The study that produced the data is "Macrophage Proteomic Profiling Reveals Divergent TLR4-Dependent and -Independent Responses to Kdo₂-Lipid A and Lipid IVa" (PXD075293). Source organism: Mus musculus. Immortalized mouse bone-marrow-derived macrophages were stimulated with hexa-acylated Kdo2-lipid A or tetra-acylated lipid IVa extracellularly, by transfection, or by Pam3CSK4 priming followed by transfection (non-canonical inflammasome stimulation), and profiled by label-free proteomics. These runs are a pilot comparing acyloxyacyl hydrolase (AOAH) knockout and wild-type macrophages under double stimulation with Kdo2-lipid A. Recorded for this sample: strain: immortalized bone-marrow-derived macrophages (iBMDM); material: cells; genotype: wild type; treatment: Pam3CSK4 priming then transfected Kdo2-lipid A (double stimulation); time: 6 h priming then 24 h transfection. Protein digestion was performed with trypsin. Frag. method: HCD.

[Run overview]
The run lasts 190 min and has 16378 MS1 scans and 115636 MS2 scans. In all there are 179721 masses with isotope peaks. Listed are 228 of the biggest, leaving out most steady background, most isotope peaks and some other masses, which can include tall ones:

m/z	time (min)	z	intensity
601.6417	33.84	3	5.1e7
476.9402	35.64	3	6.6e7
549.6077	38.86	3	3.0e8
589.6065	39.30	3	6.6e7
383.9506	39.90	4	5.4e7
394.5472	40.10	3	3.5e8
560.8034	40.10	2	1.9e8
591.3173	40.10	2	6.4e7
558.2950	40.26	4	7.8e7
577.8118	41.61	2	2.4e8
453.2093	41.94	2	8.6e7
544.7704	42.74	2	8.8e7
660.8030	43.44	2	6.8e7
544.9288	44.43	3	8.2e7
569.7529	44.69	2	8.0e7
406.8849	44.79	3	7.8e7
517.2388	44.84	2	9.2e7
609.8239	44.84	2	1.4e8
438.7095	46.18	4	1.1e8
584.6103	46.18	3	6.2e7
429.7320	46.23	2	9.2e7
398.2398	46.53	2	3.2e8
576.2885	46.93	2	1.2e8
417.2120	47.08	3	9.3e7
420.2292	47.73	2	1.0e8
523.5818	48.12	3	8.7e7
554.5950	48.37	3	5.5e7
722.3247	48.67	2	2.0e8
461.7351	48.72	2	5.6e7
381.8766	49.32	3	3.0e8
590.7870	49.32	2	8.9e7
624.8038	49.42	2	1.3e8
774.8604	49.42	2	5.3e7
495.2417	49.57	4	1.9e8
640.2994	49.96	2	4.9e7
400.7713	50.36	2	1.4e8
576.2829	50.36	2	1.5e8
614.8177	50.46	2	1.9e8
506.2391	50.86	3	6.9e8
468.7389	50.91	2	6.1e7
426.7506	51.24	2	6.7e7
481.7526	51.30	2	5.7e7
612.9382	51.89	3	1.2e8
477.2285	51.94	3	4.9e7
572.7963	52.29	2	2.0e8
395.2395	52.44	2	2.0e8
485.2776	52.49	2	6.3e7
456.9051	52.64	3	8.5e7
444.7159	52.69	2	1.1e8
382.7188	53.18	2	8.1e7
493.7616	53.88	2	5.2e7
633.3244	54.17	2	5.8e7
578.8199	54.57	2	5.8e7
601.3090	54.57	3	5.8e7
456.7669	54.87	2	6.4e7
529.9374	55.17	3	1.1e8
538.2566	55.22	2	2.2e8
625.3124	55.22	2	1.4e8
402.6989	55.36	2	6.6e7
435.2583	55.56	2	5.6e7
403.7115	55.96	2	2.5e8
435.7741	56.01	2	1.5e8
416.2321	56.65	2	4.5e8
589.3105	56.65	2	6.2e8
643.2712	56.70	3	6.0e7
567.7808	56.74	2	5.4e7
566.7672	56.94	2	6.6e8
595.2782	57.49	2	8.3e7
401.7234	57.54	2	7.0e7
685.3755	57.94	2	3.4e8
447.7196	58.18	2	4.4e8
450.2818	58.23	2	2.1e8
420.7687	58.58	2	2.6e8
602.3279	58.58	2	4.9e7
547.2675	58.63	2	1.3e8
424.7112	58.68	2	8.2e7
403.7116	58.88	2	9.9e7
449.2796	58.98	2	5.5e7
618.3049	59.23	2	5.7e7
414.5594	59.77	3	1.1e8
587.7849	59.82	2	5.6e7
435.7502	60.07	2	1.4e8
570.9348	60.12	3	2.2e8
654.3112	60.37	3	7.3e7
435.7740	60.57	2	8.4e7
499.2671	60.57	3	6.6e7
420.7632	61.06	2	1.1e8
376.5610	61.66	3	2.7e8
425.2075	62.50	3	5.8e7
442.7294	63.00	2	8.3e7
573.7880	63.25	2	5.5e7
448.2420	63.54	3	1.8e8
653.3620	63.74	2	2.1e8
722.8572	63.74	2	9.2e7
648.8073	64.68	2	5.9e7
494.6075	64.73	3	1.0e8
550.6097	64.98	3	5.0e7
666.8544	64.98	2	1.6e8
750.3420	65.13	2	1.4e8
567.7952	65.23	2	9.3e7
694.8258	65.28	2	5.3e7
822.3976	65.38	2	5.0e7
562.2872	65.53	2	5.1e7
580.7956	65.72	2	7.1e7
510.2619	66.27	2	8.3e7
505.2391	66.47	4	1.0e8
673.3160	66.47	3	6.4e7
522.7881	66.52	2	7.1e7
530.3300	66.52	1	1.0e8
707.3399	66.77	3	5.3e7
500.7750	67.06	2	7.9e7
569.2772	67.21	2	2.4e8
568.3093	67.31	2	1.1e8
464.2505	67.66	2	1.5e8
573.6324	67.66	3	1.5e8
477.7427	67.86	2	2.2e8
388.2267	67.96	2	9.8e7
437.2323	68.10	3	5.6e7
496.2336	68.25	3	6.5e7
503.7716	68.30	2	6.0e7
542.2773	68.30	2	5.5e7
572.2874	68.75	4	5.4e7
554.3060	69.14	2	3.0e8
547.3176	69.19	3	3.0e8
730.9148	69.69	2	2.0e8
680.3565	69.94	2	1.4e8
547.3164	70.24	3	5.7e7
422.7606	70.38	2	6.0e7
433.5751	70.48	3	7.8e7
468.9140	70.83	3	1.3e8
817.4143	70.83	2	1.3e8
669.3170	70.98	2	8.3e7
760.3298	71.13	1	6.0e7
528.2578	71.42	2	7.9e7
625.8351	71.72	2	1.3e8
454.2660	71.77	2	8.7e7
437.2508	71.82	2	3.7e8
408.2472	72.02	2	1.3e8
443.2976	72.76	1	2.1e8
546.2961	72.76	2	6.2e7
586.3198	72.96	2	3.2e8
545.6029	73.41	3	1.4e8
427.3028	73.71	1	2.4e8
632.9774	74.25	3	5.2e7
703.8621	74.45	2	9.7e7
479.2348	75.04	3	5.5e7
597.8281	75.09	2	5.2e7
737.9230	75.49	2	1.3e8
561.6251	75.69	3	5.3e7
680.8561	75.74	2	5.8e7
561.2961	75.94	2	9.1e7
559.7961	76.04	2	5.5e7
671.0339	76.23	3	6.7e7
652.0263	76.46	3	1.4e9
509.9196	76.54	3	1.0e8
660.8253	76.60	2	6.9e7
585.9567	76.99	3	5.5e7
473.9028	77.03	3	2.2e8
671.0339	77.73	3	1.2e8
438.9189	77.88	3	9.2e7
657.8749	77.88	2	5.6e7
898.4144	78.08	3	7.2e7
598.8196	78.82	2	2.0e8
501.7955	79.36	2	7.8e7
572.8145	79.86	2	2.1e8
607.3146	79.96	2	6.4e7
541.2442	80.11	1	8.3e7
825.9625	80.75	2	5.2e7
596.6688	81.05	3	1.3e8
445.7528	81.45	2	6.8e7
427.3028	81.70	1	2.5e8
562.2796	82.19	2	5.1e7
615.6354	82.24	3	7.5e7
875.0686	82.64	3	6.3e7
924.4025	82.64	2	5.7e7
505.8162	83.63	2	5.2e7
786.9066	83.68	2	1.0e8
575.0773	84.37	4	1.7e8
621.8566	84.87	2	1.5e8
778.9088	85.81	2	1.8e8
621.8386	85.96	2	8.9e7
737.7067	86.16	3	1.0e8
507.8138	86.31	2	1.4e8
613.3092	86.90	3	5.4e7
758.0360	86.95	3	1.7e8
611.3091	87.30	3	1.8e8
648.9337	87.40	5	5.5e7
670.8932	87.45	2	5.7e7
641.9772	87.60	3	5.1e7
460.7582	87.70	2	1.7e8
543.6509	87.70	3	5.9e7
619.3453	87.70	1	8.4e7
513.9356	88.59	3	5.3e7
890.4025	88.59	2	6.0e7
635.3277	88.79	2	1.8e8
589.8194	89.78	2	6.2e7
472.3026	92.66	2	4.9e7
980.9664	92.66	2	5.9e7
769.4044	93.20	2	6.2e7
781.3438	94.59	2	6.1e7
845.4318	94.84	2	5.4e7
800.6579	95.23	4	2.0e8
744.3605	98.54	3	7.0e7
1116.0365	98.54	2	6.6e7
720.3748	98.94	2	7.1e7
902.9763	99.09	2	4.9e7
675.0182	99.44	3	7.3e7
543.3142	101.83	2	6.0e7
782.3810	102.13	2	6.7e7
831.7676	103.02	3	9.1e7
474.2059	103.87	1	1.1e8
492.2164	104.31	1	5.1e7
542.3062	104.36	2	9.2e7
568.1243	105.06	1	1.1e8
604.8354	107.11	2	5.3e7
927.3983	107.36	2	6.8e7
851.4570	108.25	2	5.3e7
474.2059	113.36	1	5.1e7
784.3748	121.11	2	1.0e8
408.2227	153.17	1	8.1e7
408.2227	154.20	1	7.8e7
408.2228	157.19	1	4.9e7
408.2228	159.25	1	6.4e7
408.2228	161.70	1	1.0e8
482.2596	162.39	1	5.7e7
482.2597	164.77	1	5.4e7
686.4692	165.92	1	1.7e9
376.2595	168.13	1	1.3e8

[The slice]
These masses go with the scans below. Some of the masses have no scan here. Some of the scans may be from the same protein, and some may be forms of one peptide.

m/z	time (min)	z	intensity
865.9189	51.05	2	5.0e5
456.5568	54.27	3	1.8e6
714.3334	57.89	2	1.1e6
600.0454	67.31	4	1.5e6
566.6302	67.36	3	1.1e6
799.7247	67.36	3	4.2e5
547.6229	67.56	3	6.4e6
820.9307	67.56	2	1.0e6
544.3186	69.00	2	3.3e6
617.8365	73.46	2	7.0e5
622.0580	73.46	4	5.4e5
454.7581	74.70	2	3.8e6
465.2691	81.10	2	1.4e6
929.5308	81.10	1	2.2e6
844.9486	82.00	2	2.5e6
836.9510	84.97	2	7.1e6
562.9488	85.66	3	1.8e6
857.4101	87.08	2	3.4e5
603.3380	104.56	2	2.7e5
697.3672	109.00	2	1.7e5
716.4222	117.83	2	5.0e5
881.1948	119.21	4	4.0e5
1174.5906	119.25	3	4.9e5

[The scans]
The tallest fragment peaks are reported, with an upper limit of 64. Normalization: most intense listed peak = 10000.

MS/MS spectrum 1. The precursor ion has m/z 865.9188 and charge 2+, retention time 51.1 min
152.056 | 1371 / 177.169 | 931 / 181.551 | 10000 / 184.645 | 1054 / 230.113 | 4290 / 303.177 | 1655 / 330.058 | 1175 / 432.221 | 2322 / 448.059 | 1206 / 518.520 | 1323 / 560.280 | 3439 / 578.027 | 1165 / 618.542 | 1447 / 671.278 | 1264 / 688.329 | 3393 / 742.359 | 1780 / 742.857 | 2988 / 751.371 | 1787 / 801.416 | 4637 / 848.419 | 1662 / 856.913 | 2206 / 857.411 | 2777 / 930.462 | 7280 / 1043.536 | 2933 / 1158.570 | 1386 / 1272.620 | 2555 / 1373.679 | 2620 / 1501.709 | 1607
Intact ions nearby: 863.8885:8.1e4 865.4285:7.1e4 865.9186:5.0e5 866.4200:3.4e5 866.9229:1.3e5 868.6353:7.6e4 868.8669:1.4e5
Ion assignments:
b2 230.113
y2 303.177
y3 432.221
y4 560.280
y5 688.329
y12-H2O 2+ 742.359
y12-NH3 2+ 742.857
y12 2+ 751.371
y6 801.416
prec-H2O 2+ 856.913
prec-NH3 2+ 857.411
y7 930.462
y8 1043.536
y9 1158.570
y10 1272.620
y11 1373.679
y12 1501.709
Leading candidate: TQQTNDIELQQEQR (0.99)
From: Beta-mannosidase (Manba, Q8K2I4)

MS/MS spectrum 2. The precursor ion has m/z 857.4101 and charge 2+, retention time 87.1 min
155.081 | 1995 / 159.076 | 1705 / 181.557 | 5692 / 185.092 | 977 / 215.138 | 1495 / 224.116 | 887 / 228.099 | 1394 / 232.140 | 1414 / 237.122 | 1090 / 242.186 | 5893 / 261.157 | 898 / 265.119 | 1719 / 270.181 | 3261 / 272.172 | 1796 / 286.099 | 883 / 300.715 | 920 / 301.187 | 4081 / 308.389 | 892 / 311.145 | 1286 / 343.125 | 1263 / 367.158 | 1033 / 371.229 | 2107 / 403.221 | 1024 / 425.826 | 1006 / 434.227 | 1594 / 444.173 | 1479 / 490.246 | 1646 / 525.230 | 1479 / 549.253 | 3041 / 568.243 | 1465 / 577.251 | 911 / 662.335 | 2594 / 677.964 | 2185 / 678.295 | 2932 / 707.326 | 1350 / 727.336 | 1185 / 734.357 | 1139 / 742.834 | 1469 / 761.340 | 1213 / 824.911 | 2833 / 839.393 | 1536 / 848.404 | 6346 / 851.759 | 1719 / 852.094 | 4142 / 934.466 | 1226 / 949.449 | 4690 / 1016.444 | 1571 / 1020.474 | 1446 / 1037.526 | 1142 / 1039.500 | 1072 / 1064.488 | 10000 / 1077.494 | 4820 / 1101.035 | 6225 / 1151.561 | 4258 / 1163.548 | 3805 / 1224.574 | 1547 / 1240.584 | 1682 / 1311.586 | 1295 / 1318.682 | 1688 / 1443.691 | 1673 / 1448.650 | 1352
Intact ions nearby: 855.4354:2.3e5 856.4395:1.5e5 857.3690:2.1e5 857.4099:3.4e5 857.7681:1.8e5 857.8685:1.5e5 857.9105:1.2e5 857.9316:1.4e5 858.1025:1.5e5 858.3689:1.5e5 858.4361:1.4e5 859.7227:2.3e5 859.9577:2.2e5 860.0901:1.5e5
Ion assignments:
y2 232.140
b4 403.221
b5 490.246
prec-H2O 2+ 848.404
y8 949.449
y9 1020.474
y10 1077.494
y11 1224.574
y12 1311.586
Leading candidate: STLTSFGADQVM(+15.99)DLGR (0.90)
From: Solute carrier family 15 member 3 (Slc15a3, Q8BPX9)

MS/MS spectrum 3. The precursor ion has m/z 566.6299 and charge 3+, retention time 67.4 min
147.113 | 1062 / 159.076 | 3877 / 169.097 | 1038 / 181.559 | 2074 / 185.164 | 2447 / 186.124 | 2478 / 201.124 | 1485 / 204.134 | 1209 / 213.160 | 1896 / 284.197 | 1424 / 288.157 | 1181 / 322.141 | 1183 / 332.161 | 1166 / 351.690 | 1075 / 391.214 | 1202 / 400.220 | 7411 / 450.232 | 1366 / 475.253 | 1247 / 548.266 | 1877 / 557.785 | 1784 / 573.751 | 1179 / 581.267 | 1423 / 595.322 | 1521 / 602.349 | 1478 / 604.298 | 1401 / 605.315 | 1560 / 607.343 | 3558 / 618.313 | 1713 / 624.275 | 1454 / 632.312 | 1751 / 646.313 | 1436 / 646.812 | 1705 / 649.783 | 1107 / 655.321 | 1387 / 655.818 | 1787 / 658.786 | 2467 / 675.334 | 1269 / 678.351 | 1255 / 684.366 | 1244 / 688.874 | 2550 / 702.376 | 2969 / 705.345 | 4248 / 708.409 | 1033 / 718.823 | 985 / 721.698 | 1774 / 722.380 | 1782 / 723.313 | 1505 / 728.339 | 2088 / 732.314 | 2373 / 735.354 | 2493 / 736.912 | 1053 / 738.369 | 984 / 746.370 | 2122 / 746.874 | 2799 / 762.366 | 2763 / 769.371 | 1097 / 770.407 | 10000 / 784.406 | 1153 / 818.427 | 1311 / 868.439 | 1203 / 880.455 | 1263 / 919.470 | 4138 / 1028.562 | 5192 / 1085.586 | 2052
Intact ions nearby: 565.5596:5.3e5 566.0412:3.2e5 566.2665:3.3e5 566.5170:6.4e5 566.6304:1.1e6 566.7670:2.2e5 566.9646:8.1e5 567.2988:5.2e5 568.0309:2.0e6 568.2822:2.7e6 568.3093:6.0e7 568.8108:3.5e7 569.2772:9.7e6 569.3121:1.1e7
Ion assignments:
y1 147.113
b2 159.076
y2-NH3 201.124
b3 322.141
y4-H2O 400.220
y11 2+ 607.343
y6 618.313
b11-NH3 2+ 632.312
y12 2+ 688.874
y7 705.345
y13 2+ 770.407
y8 818.427
b7 880.455
y10 1028.562
Leading candidate: SAYYK(+57.02)PLLSAEEAAK (0.70)
From: Staphylococcal nuclease domain-containing protein 1 (Snd1, Q78PY7), if the peptide is right

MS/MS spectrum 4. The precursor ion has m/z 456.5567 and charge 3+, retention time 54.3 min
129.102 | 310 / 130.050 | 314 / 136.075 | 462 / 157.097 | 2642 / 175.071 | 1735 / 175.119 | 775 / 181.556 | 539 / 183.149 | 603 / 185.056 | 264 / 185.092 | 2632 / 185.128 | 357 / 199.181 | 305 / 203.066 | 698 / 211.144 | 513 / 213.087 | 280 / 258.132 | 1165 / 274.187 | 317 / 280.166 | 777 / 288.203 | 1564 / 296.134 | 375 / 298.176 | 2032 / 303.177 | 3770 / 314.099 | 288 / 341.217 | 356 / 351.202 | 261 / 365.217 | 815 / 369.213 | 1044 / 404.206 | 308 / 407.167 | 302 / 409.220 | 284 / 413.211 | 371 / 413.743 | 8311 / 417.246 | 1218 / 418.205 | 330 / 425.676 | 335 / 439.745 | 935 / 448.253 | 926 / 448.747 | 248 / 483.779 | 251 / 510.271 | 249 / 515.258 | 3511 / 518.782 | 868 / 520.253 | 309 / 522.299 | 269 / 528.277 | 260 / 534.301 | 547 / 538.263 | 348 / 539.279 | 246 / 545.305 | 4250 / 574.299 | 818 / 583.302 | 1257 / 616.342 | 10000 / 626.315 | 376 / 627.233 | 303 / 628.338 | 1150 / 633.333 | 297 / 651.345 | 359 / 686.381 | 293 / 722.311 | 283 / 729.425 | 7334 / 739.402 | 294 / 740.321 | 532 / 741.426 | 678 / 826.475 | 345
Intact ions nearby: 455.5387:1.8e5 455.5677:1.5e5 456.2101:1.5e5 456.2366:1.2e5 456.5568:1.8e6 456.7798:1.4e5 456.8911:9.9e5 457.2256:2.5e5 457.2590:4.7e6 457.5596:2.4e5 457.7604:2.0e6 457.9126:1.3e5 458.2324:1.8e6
Ion assignments:
a2 175.071
y1 175.119
b2-H2O 185.056
b2 203.066
y4 2+ 258.132
int. SAH 296.134
y2 303.177
b3-H2O 314.099
int. SAHL 409.220
y3 418.205
y7 2+ 439.745
y9-NH3 2+ 510.271
y4 515.258
y9 2+ 518.782
y10-H2O 2+ 574.299
y10 2+ 583.302
b6 627.233
y5 628.338
b7-H2O 722.311
b7 740.321
y6 741.426
Leading candidate: DSESAHLLPDQR (0.99)
From: Solute carrier family 15 member 3 (Slc15a3, Q8BPX9)

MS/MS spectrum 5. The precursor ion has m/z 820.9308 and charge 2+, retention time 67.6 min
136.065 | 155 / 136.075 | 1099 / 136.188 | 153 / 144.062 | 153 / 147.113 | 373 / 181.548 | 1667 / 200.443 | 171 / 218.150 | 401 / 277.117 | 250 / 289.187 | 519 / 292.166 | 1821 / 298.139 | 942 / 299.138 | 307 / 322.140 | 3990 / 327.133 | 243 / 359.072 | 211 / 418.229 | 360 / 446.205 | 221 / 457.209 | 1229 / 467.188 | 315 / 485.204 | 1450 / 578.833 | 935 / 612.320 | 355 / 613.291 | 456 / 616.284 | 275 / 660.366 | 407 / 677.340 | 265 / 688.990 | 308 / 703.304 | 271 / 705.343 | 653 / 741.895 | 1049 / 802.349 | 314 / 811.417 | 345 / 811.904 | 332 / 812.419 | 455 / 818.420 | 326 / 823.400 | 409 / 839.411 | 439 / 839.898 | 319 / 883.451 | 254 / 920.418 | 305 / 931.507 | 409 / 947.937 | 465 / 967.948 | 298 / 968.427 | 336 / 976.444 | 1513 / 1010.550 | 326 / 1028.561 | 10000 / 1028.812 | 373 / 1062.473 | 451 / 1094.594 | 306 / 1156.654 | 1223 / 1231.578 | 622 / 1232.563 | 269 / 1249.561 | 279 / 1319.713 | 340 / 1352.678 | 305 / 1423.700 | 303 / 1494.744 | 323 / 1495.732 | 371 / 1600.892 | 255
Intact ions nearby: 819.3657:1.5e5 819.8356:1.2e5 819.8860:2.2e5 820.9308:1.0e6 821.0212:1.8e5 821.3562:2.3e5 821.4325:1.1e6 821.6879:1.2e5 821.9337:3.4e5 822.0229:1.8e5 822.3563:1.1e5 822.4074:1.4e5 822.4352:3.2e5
Ion assignments:
Imm-Y 136.075
y1 147.113
y2 218.150
y3 289.187
int. YK 292.166
int. YY-CO 299.138
b3 322.140
int. YY 327.133
y4 418.229
a4 457.209
b4-H2O 467.188
b4 485.204
y11 2+ 578.833
b11 2+ 612.320
b5 613.291
y12 2+ 660.366
y7 705.343
y13 2+ 741.895
prec-NH3 2+ 812.419
y8 818.420
y9 931.507
y10-H2O 1010.550
y10 1028.561
b10 1094.594
y11 1156.654
y12 1319.713
b12 1352.678
b13 1423.700
b14 1494.744
Leading candidate: SAYYKPLLSAEEAAK (0.99)
From: Staphylococcal nuclease domain-containing protein 1 (Snd1, Q78PY7)

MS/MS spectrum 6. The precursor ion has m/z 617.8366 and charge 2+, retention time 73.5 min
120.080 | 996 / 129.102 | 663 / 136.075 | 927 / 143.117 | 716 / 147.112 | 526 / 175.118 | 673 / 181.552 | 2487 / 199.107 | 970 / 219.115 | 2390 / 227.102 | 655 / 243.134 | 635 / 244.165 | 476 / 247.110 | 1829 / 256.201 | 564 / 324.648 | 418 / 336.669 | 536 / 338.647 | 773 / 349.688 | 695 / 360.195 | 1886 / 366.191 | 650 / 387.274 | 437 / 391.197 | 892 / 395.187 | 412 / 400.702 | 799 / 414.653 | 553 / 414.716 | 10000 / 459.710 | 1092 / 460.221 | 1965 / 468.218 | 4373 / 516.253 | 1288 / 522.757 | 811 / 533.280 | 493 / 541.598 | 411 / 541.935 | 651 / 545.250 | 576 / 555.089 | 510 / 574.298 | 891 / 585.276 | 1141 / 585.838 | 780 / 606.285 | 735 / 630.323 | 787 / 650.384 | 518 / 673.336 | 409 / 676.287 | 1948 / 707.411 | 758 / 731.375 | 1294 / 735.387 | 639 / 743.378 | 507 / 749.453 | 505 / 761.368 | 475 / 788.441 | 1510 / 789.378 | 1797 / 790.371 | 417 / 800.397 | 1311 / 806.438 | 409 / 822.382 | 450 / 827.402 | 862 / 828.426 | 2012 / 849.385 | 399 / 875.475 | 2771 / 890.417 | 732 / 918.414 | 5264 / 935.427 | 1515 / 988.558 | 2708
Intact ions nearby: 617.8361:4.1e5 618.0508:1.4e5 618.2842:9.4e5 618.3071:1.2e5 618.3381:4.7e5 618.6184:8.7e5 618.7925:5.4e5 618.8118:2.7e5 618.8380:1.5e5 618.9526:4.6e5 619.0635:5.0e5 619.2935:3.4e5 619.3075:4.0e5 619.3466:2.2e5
Ion assignments:
y1 175.118
a2 219.115
b2 247.110
b3 360.195
y3 387.274
prec-CH4SO 2+ 585.838
y7 788.441
y8 875.475
y9 988.558
Leading candidate: M(+15.99)VLSGC(+57.02)AIIVR (0.99)
From: Staphylococcal nuclease domain-containing protein 1 (Snd1, Q78PY7)

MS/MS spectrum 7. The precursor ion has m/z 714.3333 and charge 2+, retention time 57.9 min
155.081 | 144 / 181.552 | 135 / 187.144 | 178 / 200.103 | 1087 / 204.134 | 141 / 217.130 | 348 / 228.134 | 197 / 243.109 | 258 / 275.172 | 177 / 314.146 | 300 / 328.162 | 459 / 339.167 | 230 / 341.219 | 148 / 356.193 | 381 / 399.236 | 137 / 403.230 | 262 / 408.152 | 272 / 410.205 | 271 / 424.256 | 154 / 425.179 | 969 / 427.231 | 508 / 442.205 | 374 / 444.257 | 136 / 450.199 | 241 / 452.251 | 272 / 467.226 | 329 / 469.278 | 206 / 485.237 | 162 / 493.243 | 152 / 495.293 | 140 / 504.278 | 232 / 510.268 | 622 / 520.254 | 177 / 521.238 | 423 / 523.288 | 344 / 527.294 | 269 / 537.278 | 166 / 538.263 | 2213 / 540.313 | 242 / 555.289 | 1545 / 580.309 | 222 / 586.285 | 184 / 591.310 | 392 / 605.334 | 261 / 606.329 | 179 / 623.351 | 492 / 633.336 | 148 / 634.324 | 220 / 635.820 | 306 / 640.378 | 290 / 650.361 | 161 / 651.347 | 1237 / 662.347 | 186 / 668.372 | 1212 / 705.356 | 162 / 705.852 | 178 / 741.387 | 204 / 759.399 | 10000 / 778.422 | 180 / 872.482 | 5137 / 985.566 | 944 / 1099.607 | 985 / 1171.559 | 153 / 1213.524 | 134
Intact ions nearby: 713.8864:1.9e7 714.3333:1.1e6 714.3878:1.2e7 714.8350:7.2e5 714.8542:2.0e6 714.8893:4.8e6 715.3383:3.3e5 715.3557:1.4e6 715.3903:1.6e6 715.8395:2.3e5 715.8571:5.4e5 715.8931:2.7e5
Ion assignments:
b2 200.103
y2 275.172
b3 328.162
a4 399.236
b4-NH3 410.205
b4 427.231
Leading candidate: QAQVVDMDEHQK (0.90)
From: Solute carrier organic anion transporter family, member 6d1 (Slco6d1, Q9D5W6)

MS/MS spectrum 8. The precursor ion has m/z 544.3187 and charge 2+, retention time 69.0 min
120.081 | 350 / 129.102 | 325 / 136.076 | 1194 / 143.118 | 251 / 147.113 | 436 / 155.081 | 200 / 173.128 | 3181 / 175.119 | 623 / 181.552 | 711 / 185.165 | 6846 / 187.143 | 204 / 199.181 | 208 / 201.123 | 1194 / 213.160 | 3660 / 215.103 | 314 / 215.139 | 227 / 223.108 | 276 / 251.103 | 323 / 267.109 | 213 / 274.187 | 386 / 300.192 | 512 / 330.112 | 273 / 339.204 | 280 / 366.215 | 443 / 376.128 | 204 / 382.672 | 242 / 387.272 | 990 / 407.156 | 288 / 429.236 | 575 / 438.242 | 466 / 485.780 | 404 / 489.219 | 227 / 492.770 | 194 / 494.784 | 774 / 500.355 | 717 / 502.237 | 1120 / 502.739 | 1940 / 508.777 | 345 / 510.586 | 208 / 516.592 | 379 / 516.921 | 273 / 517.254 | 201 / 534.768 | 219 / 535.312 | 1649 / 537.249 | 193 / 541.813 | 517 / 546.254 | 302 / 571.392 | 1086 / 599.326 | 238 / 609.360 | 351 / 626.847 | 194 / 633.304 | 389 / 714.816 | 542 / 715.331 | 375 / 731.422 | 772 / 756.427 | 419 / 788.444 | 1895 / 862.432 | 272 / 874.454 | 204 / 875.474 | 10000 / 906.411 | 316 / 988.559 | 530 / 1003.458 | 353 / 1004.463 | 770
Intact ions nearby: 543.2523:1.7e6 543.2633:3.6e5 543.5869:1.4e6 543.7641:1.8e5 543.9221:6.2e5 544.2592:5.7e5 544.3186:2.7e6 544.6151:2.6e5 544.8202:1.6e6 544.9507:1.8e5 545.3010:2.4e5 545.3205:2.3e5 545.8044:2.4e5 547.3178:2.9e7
Against scan 6, this peptide measures about 147.04 Da lighter. Shared peaks include scan 6's y1, y3, y7, y8 and y9. Shifted by that mass: scan 6's b3 to 213.160 (b2 here).
Ion assignments:
int. LS-CO 173.128
y1 175.119
a2 185.165
int. LS 201.123
b2 213.160
y2 274.187
b3 300.192
b4-H2O 339.204
y6 2+ 366.215
int. SGC(+57.02)A 376.128
y3 387.272
y8-H2O 2+ 429.236
y8 2+ 438.242
y9-H2O 2+ 485.780
y9 2+ 494.784
y4 500.355
prec-H2O 2+ 535.312
y5 571.392
y6 731.422
y7 788.444
y8 875.474
y9 988.559
Leading candidate: VLSGC(+57.02)AIIVR (0.99)
From: Staphylococcal nuclease domain-containing protein 1 (Snd1, Q78PY7)

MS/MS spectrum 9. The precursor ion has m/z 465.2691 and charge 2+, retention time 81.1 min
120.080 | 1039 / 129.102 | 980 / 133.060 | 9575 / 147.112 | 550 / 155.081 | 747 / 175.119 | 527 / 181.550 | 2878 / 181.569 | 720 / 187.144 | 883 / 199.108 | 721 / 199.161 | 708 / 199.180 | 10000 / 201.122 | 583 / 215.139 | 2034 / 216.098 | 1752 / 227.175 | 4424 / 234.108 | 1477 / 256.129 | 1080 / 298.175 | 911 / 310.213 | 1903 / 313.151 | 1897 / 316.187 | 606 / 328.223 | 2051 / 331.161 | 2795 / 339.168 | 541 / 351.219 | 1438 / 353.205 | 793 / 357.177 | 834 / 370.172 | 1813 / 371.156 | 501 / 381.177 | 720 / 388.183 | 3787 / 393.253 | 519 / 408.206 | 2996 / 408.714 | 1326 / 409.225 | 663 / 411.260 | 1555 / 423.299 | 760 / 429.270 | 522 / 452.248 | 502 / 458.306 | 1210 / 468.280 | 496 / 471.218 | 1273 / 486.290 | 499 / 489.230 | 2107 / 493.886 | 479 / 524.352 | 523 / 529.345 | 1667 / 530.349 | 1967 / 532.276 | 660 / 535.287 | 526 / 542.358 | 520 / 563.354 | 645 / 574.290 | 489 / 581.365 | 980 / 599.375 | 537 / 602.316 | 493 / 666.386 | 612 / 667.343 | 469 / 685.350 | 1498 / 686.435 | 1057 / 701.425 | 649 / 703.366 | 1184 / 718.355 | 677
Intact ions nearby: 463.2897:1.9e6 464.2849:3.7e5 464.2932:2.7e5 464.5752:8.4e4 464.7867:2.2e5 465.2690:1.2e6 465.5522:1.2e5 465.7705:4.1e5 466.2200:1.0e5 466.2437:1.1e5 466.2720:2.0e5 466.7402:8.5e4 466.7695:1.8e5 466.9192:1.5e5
Ion assignments:
y1 133.060
int. GP 155.081
int. IT-CO 187.144
int. PT 199.108
a2 199.180
int. IT 215.139
y2-H2O 216.098
b2 227.175
y2 234.108
int. TGP 256.129
int. TLT-H2O 298.175
b3-H2O 310.213
y3-H2O 313.151
int. TLT 316.187
b3 328.223
y3 331.161
int. TGPT 357.177
y4-H2O 370.172
y4-NH3 371.156
y4 388.183
b4-H2O 423.299
int. ITLT 429.270
y5-H2O 471.218
y5 489.230
b5 542.358
b6-H2O 581.365
b6 599.375
y6 602.316
y7-H2O 685.350
y7 703.366
Leading candidate: IITLTGPTN (0.99)
From: Poly(rC)-binding protein 1 (Pcbp1, P60335)

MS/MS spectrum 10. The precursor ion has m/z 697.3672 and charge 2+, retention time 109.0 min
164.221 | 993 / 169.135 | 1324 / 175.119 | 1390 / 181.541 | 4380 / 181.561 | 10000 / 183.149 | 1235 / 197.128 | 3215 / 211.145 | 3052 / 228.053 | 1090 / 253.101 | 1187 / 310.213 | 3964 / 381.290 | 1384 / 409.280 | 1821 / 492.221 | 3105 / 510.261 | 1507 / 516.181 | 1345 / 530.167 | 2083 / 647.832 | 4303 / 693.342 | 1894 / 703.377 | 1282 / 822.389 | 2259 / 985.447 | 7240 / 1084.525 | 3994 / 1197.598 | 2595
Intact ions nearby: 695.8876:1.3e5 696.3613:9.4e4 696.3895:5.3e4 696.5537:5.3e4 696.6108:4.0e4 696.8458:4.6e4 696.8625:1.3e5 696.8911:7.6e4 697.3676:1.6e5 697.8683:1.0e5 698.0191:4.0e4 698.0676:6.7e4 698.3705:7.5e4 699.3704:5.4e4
Ion assignments:
a2 169.135
y1 175.119
int. PL-CO 183.149
b2 197.128
int. PL 211.145
b3 310.213
b4 409.280
y10 2+ 647.832
y5 693.342
y6 822.389
y7 985.447
y8 1084.525
y9 1197.598
Leading candidate: VPLVYEAFNWR (0.99)
From: Phosphoenolpyruvate carboxykinase [GTP], mitochondrial (Pck2, Q8BH04)

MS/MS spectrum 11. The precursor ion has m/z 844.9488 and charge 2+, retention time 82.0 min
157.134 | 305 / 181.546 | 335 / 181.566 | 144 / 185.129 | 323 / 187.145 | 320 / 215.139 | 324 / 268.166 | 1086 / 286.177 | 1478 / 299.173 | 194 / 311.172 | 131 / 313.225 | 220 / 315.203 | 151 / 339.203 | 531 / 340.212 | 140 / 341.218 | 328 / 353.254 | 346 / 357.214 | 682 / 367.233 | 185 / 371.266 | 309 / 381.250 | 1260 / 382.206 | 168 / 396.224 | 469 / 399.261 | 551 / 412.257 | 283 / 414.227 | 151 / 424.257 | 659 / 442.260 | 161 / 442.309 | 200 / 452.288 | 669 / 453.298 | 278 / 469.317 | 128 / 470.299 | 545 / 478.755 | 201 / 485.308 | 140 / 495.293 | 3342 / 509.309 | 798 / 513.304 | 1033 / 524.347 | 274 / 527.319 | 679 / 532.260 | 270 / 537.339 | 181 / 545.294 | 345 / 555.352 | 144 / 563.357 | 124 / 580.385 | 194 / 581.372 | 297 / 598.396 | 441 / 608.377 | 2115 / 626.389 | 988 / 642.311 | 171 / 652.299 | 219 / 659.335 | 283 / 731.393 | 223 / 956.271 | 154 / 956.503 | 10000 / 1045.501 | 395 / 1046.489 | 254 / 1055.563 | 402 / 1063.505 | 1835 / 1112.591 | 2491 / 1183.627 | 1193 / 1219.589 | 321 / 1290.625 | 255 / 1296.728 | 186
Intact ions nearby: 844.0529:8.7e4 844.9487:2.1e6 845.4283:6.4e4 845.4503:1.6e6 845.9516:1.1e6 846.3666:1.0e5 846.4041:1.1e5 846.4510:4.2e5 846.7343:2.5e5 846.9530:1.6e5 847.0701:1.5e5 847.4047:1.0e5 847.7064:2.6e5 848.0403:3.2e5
Ion assignments: nothing assigned
Leading candidate: unidentified

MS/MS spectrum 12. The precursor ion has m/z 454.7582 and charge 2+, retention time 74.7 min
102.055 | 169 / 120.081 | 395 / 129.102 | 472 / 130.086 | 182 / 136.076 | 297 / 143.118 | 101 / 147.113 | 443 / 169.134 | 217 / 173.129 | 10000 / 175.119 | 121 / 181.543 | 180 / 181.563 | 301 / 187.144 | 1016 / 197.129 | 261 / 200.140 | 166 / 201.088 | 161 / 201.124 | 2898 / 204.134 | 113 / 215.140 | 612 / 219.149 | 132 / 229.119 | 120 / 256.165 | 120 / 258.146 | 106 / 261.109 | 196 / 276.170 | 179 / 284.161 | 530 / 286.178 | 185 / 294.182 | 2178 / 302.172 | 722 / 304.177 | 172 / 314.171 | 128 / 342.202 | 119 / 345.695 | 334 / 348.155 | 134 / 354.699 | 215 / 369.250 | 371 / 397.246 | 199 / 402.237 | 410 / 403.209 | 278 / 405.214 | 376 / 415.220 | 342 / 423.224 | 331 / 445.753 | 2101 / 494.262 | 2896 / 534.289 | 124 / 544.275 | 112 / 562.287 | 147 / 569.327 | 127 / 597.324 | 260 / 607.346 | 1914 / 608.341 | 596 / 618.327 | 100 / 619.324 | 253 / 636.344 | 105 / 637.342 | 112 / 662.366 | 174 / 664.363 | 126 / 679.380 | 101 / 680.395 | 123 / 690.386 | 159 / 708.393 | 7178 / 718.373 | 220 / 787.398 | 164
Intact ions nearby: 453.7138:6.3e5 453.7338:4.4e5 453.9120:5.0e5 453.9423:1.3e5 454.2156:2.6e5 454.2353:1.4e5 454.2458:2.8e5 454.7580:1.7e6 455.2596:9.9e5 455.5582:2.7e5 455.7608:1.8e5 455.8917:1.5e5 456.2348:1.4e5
Ion assignments:
Imm-E 102.055
Imm-F 120.081
y1-H2O 129.102
y1-NH3 130.086
y1 147.113
a2 173.129
int. LT-CO 187.144
int. LT-H2O 197.129
int. AE 201.088
b2 201.124
int. LT 215.140
y2-H2O 276.170
b3-H2O 284.161
int. TIA 286.178
y2 294.182
b3 302.172
y5 2+ 304.177
int. IAE 314.171
y6-H2O 2+ 345.695
int. AEF 348.155
y6 2+ 354.699
b4-H2O 397.246
y7-H2O 2+ 402.237
y3-H2O 405.214
int. TIAE 415.220
y3 423.224
prec-H2O 2+ 445.753
y4 494.262
b6-H2O 597.324
y5 607.346
y6-H2O 690.386
y6 708.393
Leading candidate: SLTIAEFK (0.99)
From: Tubulin-folding cofactor B (Tbcb, Q9D1E6)

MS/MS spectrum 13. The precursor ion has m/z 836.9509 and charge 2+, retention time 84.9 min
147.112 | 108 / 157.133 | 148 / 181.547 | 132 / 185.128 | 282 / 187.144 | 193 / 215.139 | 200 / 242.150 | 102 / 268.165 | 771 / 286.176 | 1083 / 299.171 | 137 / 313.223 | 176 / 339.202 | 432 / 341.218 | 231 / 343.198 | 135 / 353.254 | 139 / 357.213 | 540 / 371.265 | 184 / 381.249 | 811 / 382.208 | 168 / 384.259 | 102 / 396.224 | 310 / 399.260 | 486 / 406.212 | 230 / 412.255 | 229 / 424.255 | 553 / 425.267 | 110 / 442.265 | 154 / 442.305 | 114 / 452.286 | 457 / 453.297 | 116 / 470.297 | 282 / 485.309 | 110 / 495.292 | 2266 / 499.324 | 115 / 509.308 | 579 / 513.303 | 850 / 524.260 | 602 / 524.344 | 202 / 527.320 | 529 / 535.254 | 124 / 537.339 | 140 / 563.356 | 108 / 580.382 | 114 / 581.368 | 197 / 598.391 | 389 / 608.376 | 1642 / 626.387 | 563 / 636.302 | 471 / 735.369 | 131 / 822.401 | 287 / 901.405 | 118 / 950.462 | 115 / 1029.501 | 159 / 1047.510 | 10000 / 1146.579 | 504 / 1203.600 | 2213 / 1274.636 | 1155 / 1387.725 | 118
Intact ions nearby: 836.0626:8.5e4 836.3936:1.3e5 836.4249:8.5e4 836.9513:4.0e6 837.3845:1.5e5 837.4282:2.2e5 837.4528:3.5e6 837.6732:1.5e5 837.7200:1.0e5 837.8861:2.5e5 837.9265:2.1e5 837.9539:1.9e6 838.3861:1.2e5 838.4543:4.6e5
Ion assignments:
y1 147.112
a2 157.133
b2 185.128
int. IT-CO 187.144
int. IT 215.139
int. IAG 242.150
b3-H2O 268.165
b3 286.176
int. IAGV 341.218
int. TIAG 343.198
a4 371.265
b4-H2O 381.249
int. GVPQ 382.208
b4 399.260
y3 406.212
a5 442.305
b5-H2O 452.286
b5 470.297
a6 499.324
b6-H2O 509.308
y9 2+ 524.260
b6 527.320
y4 535.254
a7 598.391
b7-H2O 608.376
b7 626.387
y5 636.302
y6 735.369
y7 822.401
y8 950.462
y9-H2O 1029.501
y9 1047.510
y10 1146.579
y11 1203.600
y12 1274.636
y13 1387.725
Leading candidate: AITIAGVPQSVTEC(+57.02)VK (0.99)
From: Poly(rC)-binding protein 1 (Pcbp1, P60335)

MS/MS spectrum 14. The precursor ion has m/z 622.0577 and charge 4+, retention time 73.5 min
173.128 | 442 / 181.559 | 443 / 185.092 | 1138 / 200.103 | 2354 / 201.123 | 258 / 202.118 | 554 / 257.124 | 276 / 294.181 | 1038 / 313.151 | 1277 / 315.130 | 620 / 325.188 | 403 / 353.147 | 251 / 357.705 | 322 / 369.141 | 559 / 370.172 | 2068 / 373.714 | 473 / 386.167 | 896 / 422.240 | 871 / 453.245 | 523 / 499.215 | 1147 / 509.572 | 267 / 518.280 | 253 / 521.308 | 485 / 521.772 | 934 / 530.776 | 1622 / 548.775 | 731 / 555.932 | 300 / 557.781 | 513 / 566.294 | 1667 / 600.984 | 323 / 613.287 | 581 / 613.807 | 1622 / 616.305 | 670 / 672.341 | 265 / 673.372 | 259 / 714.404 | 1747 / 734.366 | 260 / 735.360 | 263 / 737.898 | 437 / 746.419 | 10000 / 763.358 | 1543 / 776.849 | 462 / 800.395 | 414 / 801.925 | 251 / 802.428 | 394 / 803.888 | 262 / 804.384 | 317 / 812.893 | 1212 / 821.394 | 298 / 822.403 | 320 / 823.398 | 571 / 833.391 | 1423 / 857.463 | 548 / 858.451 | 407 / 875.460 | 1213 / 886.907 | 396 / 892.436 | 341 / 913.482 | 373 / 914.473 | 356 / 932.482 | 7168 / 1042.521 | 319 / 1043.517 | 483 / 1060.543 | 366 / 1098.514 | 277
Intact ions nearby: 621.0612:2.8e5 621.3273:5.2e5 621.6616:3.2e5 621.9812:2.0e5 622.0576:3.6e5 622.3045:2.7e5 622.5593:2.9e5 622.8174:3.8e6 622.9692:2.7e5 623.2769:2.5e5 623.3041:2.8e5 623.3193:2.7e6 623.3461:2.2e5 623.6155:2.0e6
Ion assignments:
y6 2+ 357.705
y4 518.280
y6 714.404
b12 2+ 763.358
b13-H2O 2+ 803.888
b13-NH3 2+ 804.384
b13 2+ 812.893
Leading candidate: VWAHYEERPVEEVM(+15.99)PVLEEK (0.60)
From: Staphylococcal nuclease domain-containing protein 1 (Snd1, Q78PY7), if the peptide is right

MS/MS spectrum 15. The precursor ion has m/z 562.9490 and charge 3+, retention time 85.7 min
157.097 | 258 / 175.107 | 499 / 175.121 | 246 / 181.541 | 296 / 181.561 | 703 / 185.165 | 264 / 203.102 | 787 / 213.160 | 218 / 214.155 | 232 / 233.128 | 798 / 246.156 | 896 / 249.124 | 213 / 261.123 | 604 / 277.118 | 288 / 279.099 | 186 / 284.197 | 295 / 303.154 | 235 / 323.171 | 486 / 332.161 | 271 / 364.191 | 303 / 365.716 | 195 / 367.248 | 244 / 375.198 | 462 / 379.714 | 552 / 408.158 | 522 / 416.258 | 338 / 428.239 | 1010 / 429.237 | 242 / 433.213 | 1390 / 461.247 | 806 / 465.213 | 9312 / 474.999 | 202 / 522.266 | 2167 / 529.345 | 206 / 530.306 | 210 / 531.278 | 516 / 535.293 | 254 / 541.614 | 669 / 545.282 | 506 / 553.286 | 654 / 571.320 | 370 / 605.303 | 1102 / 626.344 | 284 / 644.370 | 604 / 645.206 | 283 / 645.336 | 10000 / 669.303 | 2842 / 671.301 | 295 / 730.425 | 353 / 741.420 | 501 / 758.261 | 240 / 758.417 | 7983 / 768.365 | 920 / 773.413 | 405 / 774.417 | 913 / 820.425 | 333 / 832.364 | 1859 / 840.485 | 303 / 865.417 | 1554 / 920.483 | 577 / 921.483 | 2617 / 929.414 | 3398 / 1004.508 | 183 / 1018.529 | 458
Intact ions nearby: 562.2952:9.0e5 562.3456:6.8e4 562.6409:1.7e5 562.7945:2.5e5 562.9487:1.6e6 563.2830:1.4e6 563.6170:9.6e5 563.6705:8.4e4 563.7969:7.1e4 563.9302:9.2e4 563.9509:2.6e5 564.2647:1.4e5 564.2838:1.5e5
Ion assignments:
y1 175.121
int. PY-CO 233.128
y2 246.156
int. FE-CO 249.124
int. PY 261.123
int. FE 277.118
int. YD 279.099
b5 2+ 323.171
b3 367.248
y3 375.198
b6 2+ 379.714
int. PYM(+15.99) 408.158
b7 2+ 428.239
y7-CH4SO 2+ 433.213
y7 2+ 465.213
y4 522.266
b4 530.306
prec-CH4SO 3+ 541.614
y5-CH4SO 605.303
b5 645.336
y5 669.303
a6 730.425
b6 758.417
y6-CH4SO 768.365
y6 832.364
y7-CH4SO 865.417
y7 929.414
b8 1018.529
Leading candidate: RPLYDIPYM(+15.99)FEAR (0.99)
From: Staphylococcal nuclease domain-containing protein 1 (Snd1, Q78PY7)

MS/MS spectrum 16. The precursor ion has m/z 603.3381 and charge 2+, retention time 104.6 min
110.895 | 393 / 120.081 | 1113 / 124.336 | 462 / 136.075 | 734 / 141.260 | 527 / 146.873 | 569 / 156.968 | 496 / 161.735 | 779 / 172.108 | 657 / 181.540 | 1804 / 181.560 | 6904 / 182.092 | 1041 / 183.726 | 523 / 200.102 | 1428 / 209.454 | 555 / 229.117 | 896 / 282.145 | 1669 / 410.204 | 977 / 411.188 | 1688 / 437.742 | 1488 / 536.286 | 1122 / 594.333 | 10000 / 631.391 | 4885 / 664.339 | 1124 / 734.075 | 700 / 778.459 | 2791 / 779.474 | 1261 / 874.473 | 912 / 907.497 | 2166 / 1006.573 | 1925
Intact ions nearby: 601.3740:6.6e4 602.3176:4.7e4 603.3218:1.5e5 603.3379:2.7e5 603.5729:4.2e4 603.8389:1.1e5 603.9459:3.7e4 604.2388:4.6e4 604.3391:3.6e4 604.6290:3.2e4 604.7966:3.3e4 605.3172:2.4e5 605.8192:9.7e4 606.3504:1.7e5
Ion assignments:
Imm-F 120.081
a2 172.108
b2-H2O 182.092
b2 200.102
int. VE 229.117
b3-NH3 282.145
b4-H2O 410.204
b4-NH3 411.188
prec-H2O 2+ 594.333
y5 631.391
y6 778.459
y7 907.497
y8 1006.573
Leading candidate: QAVEFPFLVR (0.90)
From: cAMP-dependent protein kinase catalytic subunit beta (Prkacb, P68181)

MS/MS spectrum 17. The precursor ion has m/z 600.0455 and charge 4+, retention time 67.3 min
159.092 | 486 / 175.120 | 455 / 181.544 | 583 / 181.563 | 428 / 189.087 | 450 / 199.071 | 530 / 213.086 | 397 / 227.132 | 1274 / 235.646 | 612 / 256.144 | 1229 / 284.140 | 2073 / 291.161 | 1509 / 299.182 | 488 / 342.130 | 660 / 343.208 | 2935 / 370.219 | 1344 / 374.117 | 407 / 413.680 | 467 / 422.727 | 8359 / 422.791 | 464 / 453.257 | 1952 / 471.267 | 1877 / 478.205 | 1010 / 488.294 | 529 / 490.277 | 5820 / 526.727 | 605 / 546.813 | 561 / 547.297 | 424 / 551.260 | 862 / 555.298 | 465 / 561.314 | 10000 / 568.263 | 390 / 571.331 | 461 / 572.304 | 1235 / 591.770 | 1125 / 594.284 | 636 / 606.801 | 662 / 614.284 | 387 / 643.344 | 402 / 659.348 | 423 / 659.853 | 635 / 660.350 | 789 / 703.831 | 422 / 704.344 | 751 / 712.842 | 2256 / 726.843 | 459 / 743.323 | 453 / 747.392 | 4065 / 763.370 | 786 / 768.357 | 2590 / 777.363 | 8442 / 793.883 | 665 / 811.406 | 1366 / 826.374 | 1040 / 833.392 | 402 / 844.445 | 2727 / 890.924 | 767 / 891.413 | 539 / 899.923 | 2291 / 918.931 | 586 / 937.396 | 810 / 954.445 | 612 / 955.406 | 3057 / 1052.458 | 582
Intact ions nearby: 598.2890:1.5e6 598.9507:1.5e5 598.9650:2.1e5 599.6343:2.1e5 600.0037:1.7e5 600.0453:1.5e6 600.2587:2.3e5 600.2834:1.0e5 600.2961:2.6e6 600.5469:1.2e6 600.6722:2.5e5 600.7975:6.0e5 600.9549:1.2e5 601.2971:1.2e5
Ion assignments:
Imm-W 159.092
y1 175.120
int. PD 213.086
b5-H2O 2+ 227.132
int. PW-CO 256.144
int. PW 284.140
b6-H2O 2+ 291.161
b3 299.182
int. PDE 342.130
y3 343.208
b4 370.219
y7 2+ 422.727
b5-H2O 453.257
b5 471.267
y4 490.277
y5 561.314
b12 2+ 606.801
b14-H2O 2+ 703.831
b14 2+ 712.842
y6 747.392
b15-H2O 2+ 768.357
b15 2+ 777.363
y14 2+ 793.883
b8 811.406
y7 844.445
y16-H2O 2+ 890.924
y16-NH3 2+ 891.413
y16 2+ 899.923
b17 2+ 918.931
b18 2+ 954.445
Leading candidate: RAAATQPDGKDTPDEPWAFPAR (0.99)
From: Staphylococcal nuclease domain-containing protein 1 (Snd1, Q78PY7)

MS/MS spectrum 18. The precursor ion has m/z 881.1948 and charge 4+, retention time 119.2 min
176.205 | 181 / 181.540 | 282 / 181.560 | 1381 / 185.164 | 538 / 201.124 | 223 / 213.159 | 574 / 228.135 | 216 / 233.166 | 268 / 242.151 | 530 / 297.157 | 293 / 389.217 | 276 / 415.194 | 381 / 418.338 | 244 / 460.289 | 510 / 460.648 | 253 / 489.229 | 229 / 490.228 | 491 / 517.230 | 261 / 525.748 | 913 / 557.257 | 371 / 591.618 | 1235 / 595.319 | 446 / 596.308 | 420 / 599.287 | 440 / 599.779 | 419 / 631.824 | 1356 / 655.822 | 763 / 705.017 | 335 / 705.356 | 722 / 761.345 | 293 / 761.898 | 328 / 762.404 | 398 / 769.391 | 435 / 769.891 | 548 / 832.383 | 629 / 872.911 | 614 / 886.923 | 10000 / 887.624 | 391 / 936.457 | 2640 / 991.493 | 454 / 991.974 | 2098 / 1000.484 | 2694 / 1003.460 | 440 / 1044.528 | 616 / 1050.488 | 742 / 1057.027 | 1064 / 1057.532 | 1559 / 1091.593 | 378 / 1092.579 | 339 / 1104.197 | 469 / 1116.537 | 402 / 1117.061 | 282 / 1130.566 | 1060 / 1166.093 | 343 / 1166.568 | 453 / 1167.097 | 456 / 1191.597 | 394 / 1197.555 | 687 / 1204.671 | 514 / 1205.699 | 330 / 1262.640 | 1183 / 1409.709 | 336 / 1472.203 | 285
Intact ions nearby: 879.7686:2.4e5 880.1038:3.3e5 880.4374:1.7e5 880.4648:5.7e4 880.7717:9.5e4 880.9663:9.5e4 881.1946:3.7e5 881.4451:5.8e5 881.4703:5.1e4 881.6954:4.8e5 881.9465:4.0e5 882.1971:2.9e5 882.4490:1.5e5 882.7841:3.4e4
Ion assignments:
a2 185.164
b2 213.159
int. QV 228.135
int. IQ 242.151
int. PAQ 297.157
int. FIQ 389.217
y4 460.289
y16 3+ 591.618
y19 3+ 705.017
y19 3+ isotope 705.356
y16 2+ 886.923
y17 2+ 936.457
y18-H2O 2+ 991.493
y18-NH3 2+ 991.974
y18 2+ 1000.484
b10 1044.528
y19 2+ 1057.027
y19 2+ isotope 1057.532
y20 2+ 1130.566
y21 2+ 1166.093
b11 1191.597
b12 1262.640
b13 1409.709
Leading candidate: VLPAQATEYAFAFIQVPQDEDARTDAVDSVVR (0.90)
From: Staphylococcal nuclease domain-containing protein 1 (Snd1, Q78PY7)

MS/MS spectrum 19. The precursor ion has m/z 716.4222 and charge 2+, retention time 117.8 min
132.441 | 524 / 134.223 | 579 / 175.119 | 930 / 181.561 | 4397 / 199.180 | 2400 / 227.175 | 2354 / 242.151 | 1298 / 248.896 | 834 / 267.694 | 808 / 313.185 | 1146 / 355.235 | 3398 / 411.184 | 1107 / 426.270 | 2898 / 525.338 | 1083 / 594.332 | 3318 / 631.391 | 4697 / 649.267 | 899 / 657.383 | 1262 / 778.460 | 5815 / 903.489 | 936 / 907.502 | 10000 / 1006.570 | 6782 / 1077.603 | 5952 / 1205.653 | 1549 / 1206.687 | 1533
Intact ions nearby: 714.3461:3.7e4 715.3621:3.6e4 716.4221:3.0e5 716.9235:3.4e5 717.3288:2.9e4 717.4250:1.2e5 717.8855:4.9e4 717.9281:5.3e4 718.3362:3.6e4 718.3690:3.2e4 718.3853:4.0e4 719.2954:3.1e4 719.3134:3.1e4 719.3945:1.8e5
Against scan 16, this peptide measures about 226.17 Da heavier. Recurring here: that scan's y5, y6, y7 and y8. Moved by the same mass: scan 16's b2 to 426.270 (b4 here).
Ion assignments:
y1 175.119
a2 199.180
b2 227.175
int. LQ 242.151
int. LQA 313.185
b3 355.235
b4 426.270
b5 525.338
y10-H2O 2+ 594.332
y5 631.391
y6 778.460
y7 907.502
y8 1006.570
y9 1077.603
Leading candidate: ILQAVEFPFLVR (0.99)
From: cAMP-dependent protein kinase catalytic subunit beta (Prkacb, P68181)

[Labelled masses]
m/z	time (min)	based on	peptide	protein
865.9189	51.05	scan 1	TQQTNDIELQQEQR	Manba
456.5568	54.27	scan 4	DSESAHLLPDQR	Slc15a3
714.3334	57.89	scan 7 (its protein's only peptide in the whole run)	QAQVVDMDEHQK	Slco6d1 (rests on one peptide)
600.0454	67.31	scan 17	RAAATQPDGKDTPDEPWAFPAR	Snd1
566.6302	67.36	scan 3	SAYYK(+57.02)PLLSAEEAAK (uncertain)	Snd1, if the peptide is right
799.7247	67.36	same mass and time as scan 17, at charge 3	RAAATQPDGKDTPDEPWAFPAR	Snd1
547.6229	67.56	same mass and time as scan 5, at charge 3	SAYYKPLLSAEEAAK	Snd1
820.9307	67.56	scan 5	SAYYKPLLSAEEAAK	Snd1
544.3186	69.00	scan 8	VLSGC(+57.02)AIIVR	Snd1
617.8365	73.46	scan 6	M(+15.99)VLSGC(+57.02)AIIVR	Snd1
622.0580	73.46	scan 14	VWAHYEERPVEEVM(+15.99)PVLEEK (uncertain)	Snd1, if the peptide is right
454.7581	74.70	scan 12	SLTIAEFK	Tbcb
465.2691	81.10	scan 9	IITLTGPTN	Pcbp1
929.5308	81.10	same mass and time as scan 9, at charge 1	IITLTGPTN	Pcbp1
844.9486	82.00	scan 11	unknown	-
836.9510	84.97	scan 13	AITIAGVPQSVTEC(+57.02)VK	Pcbp1
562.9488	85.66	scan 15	RPLYDIPYM(+15.99)FEAR	Snd1
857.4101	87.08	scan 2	STLTSFGADQVM(+15.99)DLGR	Slc15a3
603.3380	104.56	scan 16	QAVEFPFLVR	Prkacb
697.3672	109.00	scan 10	VPLVYEAFNWR	Pck2
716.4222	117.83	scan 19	ILQAVEFPFLVR	Prkacb
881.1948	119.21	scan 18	VLPAQATEYAFAFIQVPQDEDARTDAVDSVVR	Snd1
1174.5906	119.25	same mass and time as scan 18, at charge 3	VLPAQATEYAFAFIQVPQDEDARTDAVDSVVR	Snd1

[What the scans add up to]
- Scans 2 and 4: 2 peptides of Solute carrier family 15 member 3 (Slc15a3, Q8BPX9). These scans cover residues 177-192 and 282-293 of its 578 residues.
- Scans 5, 6, 8, 15, 17 and 18: 6 peptides of Staphylococcal nuclease domain-containing protein 1 (Snd1, Q78PY7). These scans cover residues 26-36, 62-83, 391-403, 637-651 and 788-819 of its 910 residues. Scans 3 and 14 may belong here too.
- Scans 9 and 13: 2 peptides of Poly(rC)-binding protein 1 (Pcbp1, P60335). These scans cover residues 58-66 and 145-160 of its 356 residues.
- Scans 16 and 19: 2 peptides of cAMP-dependent protein kinase catalytic subunit beta (Prkacb, P68181). These scans cover residues 95-106 of its 351 residues.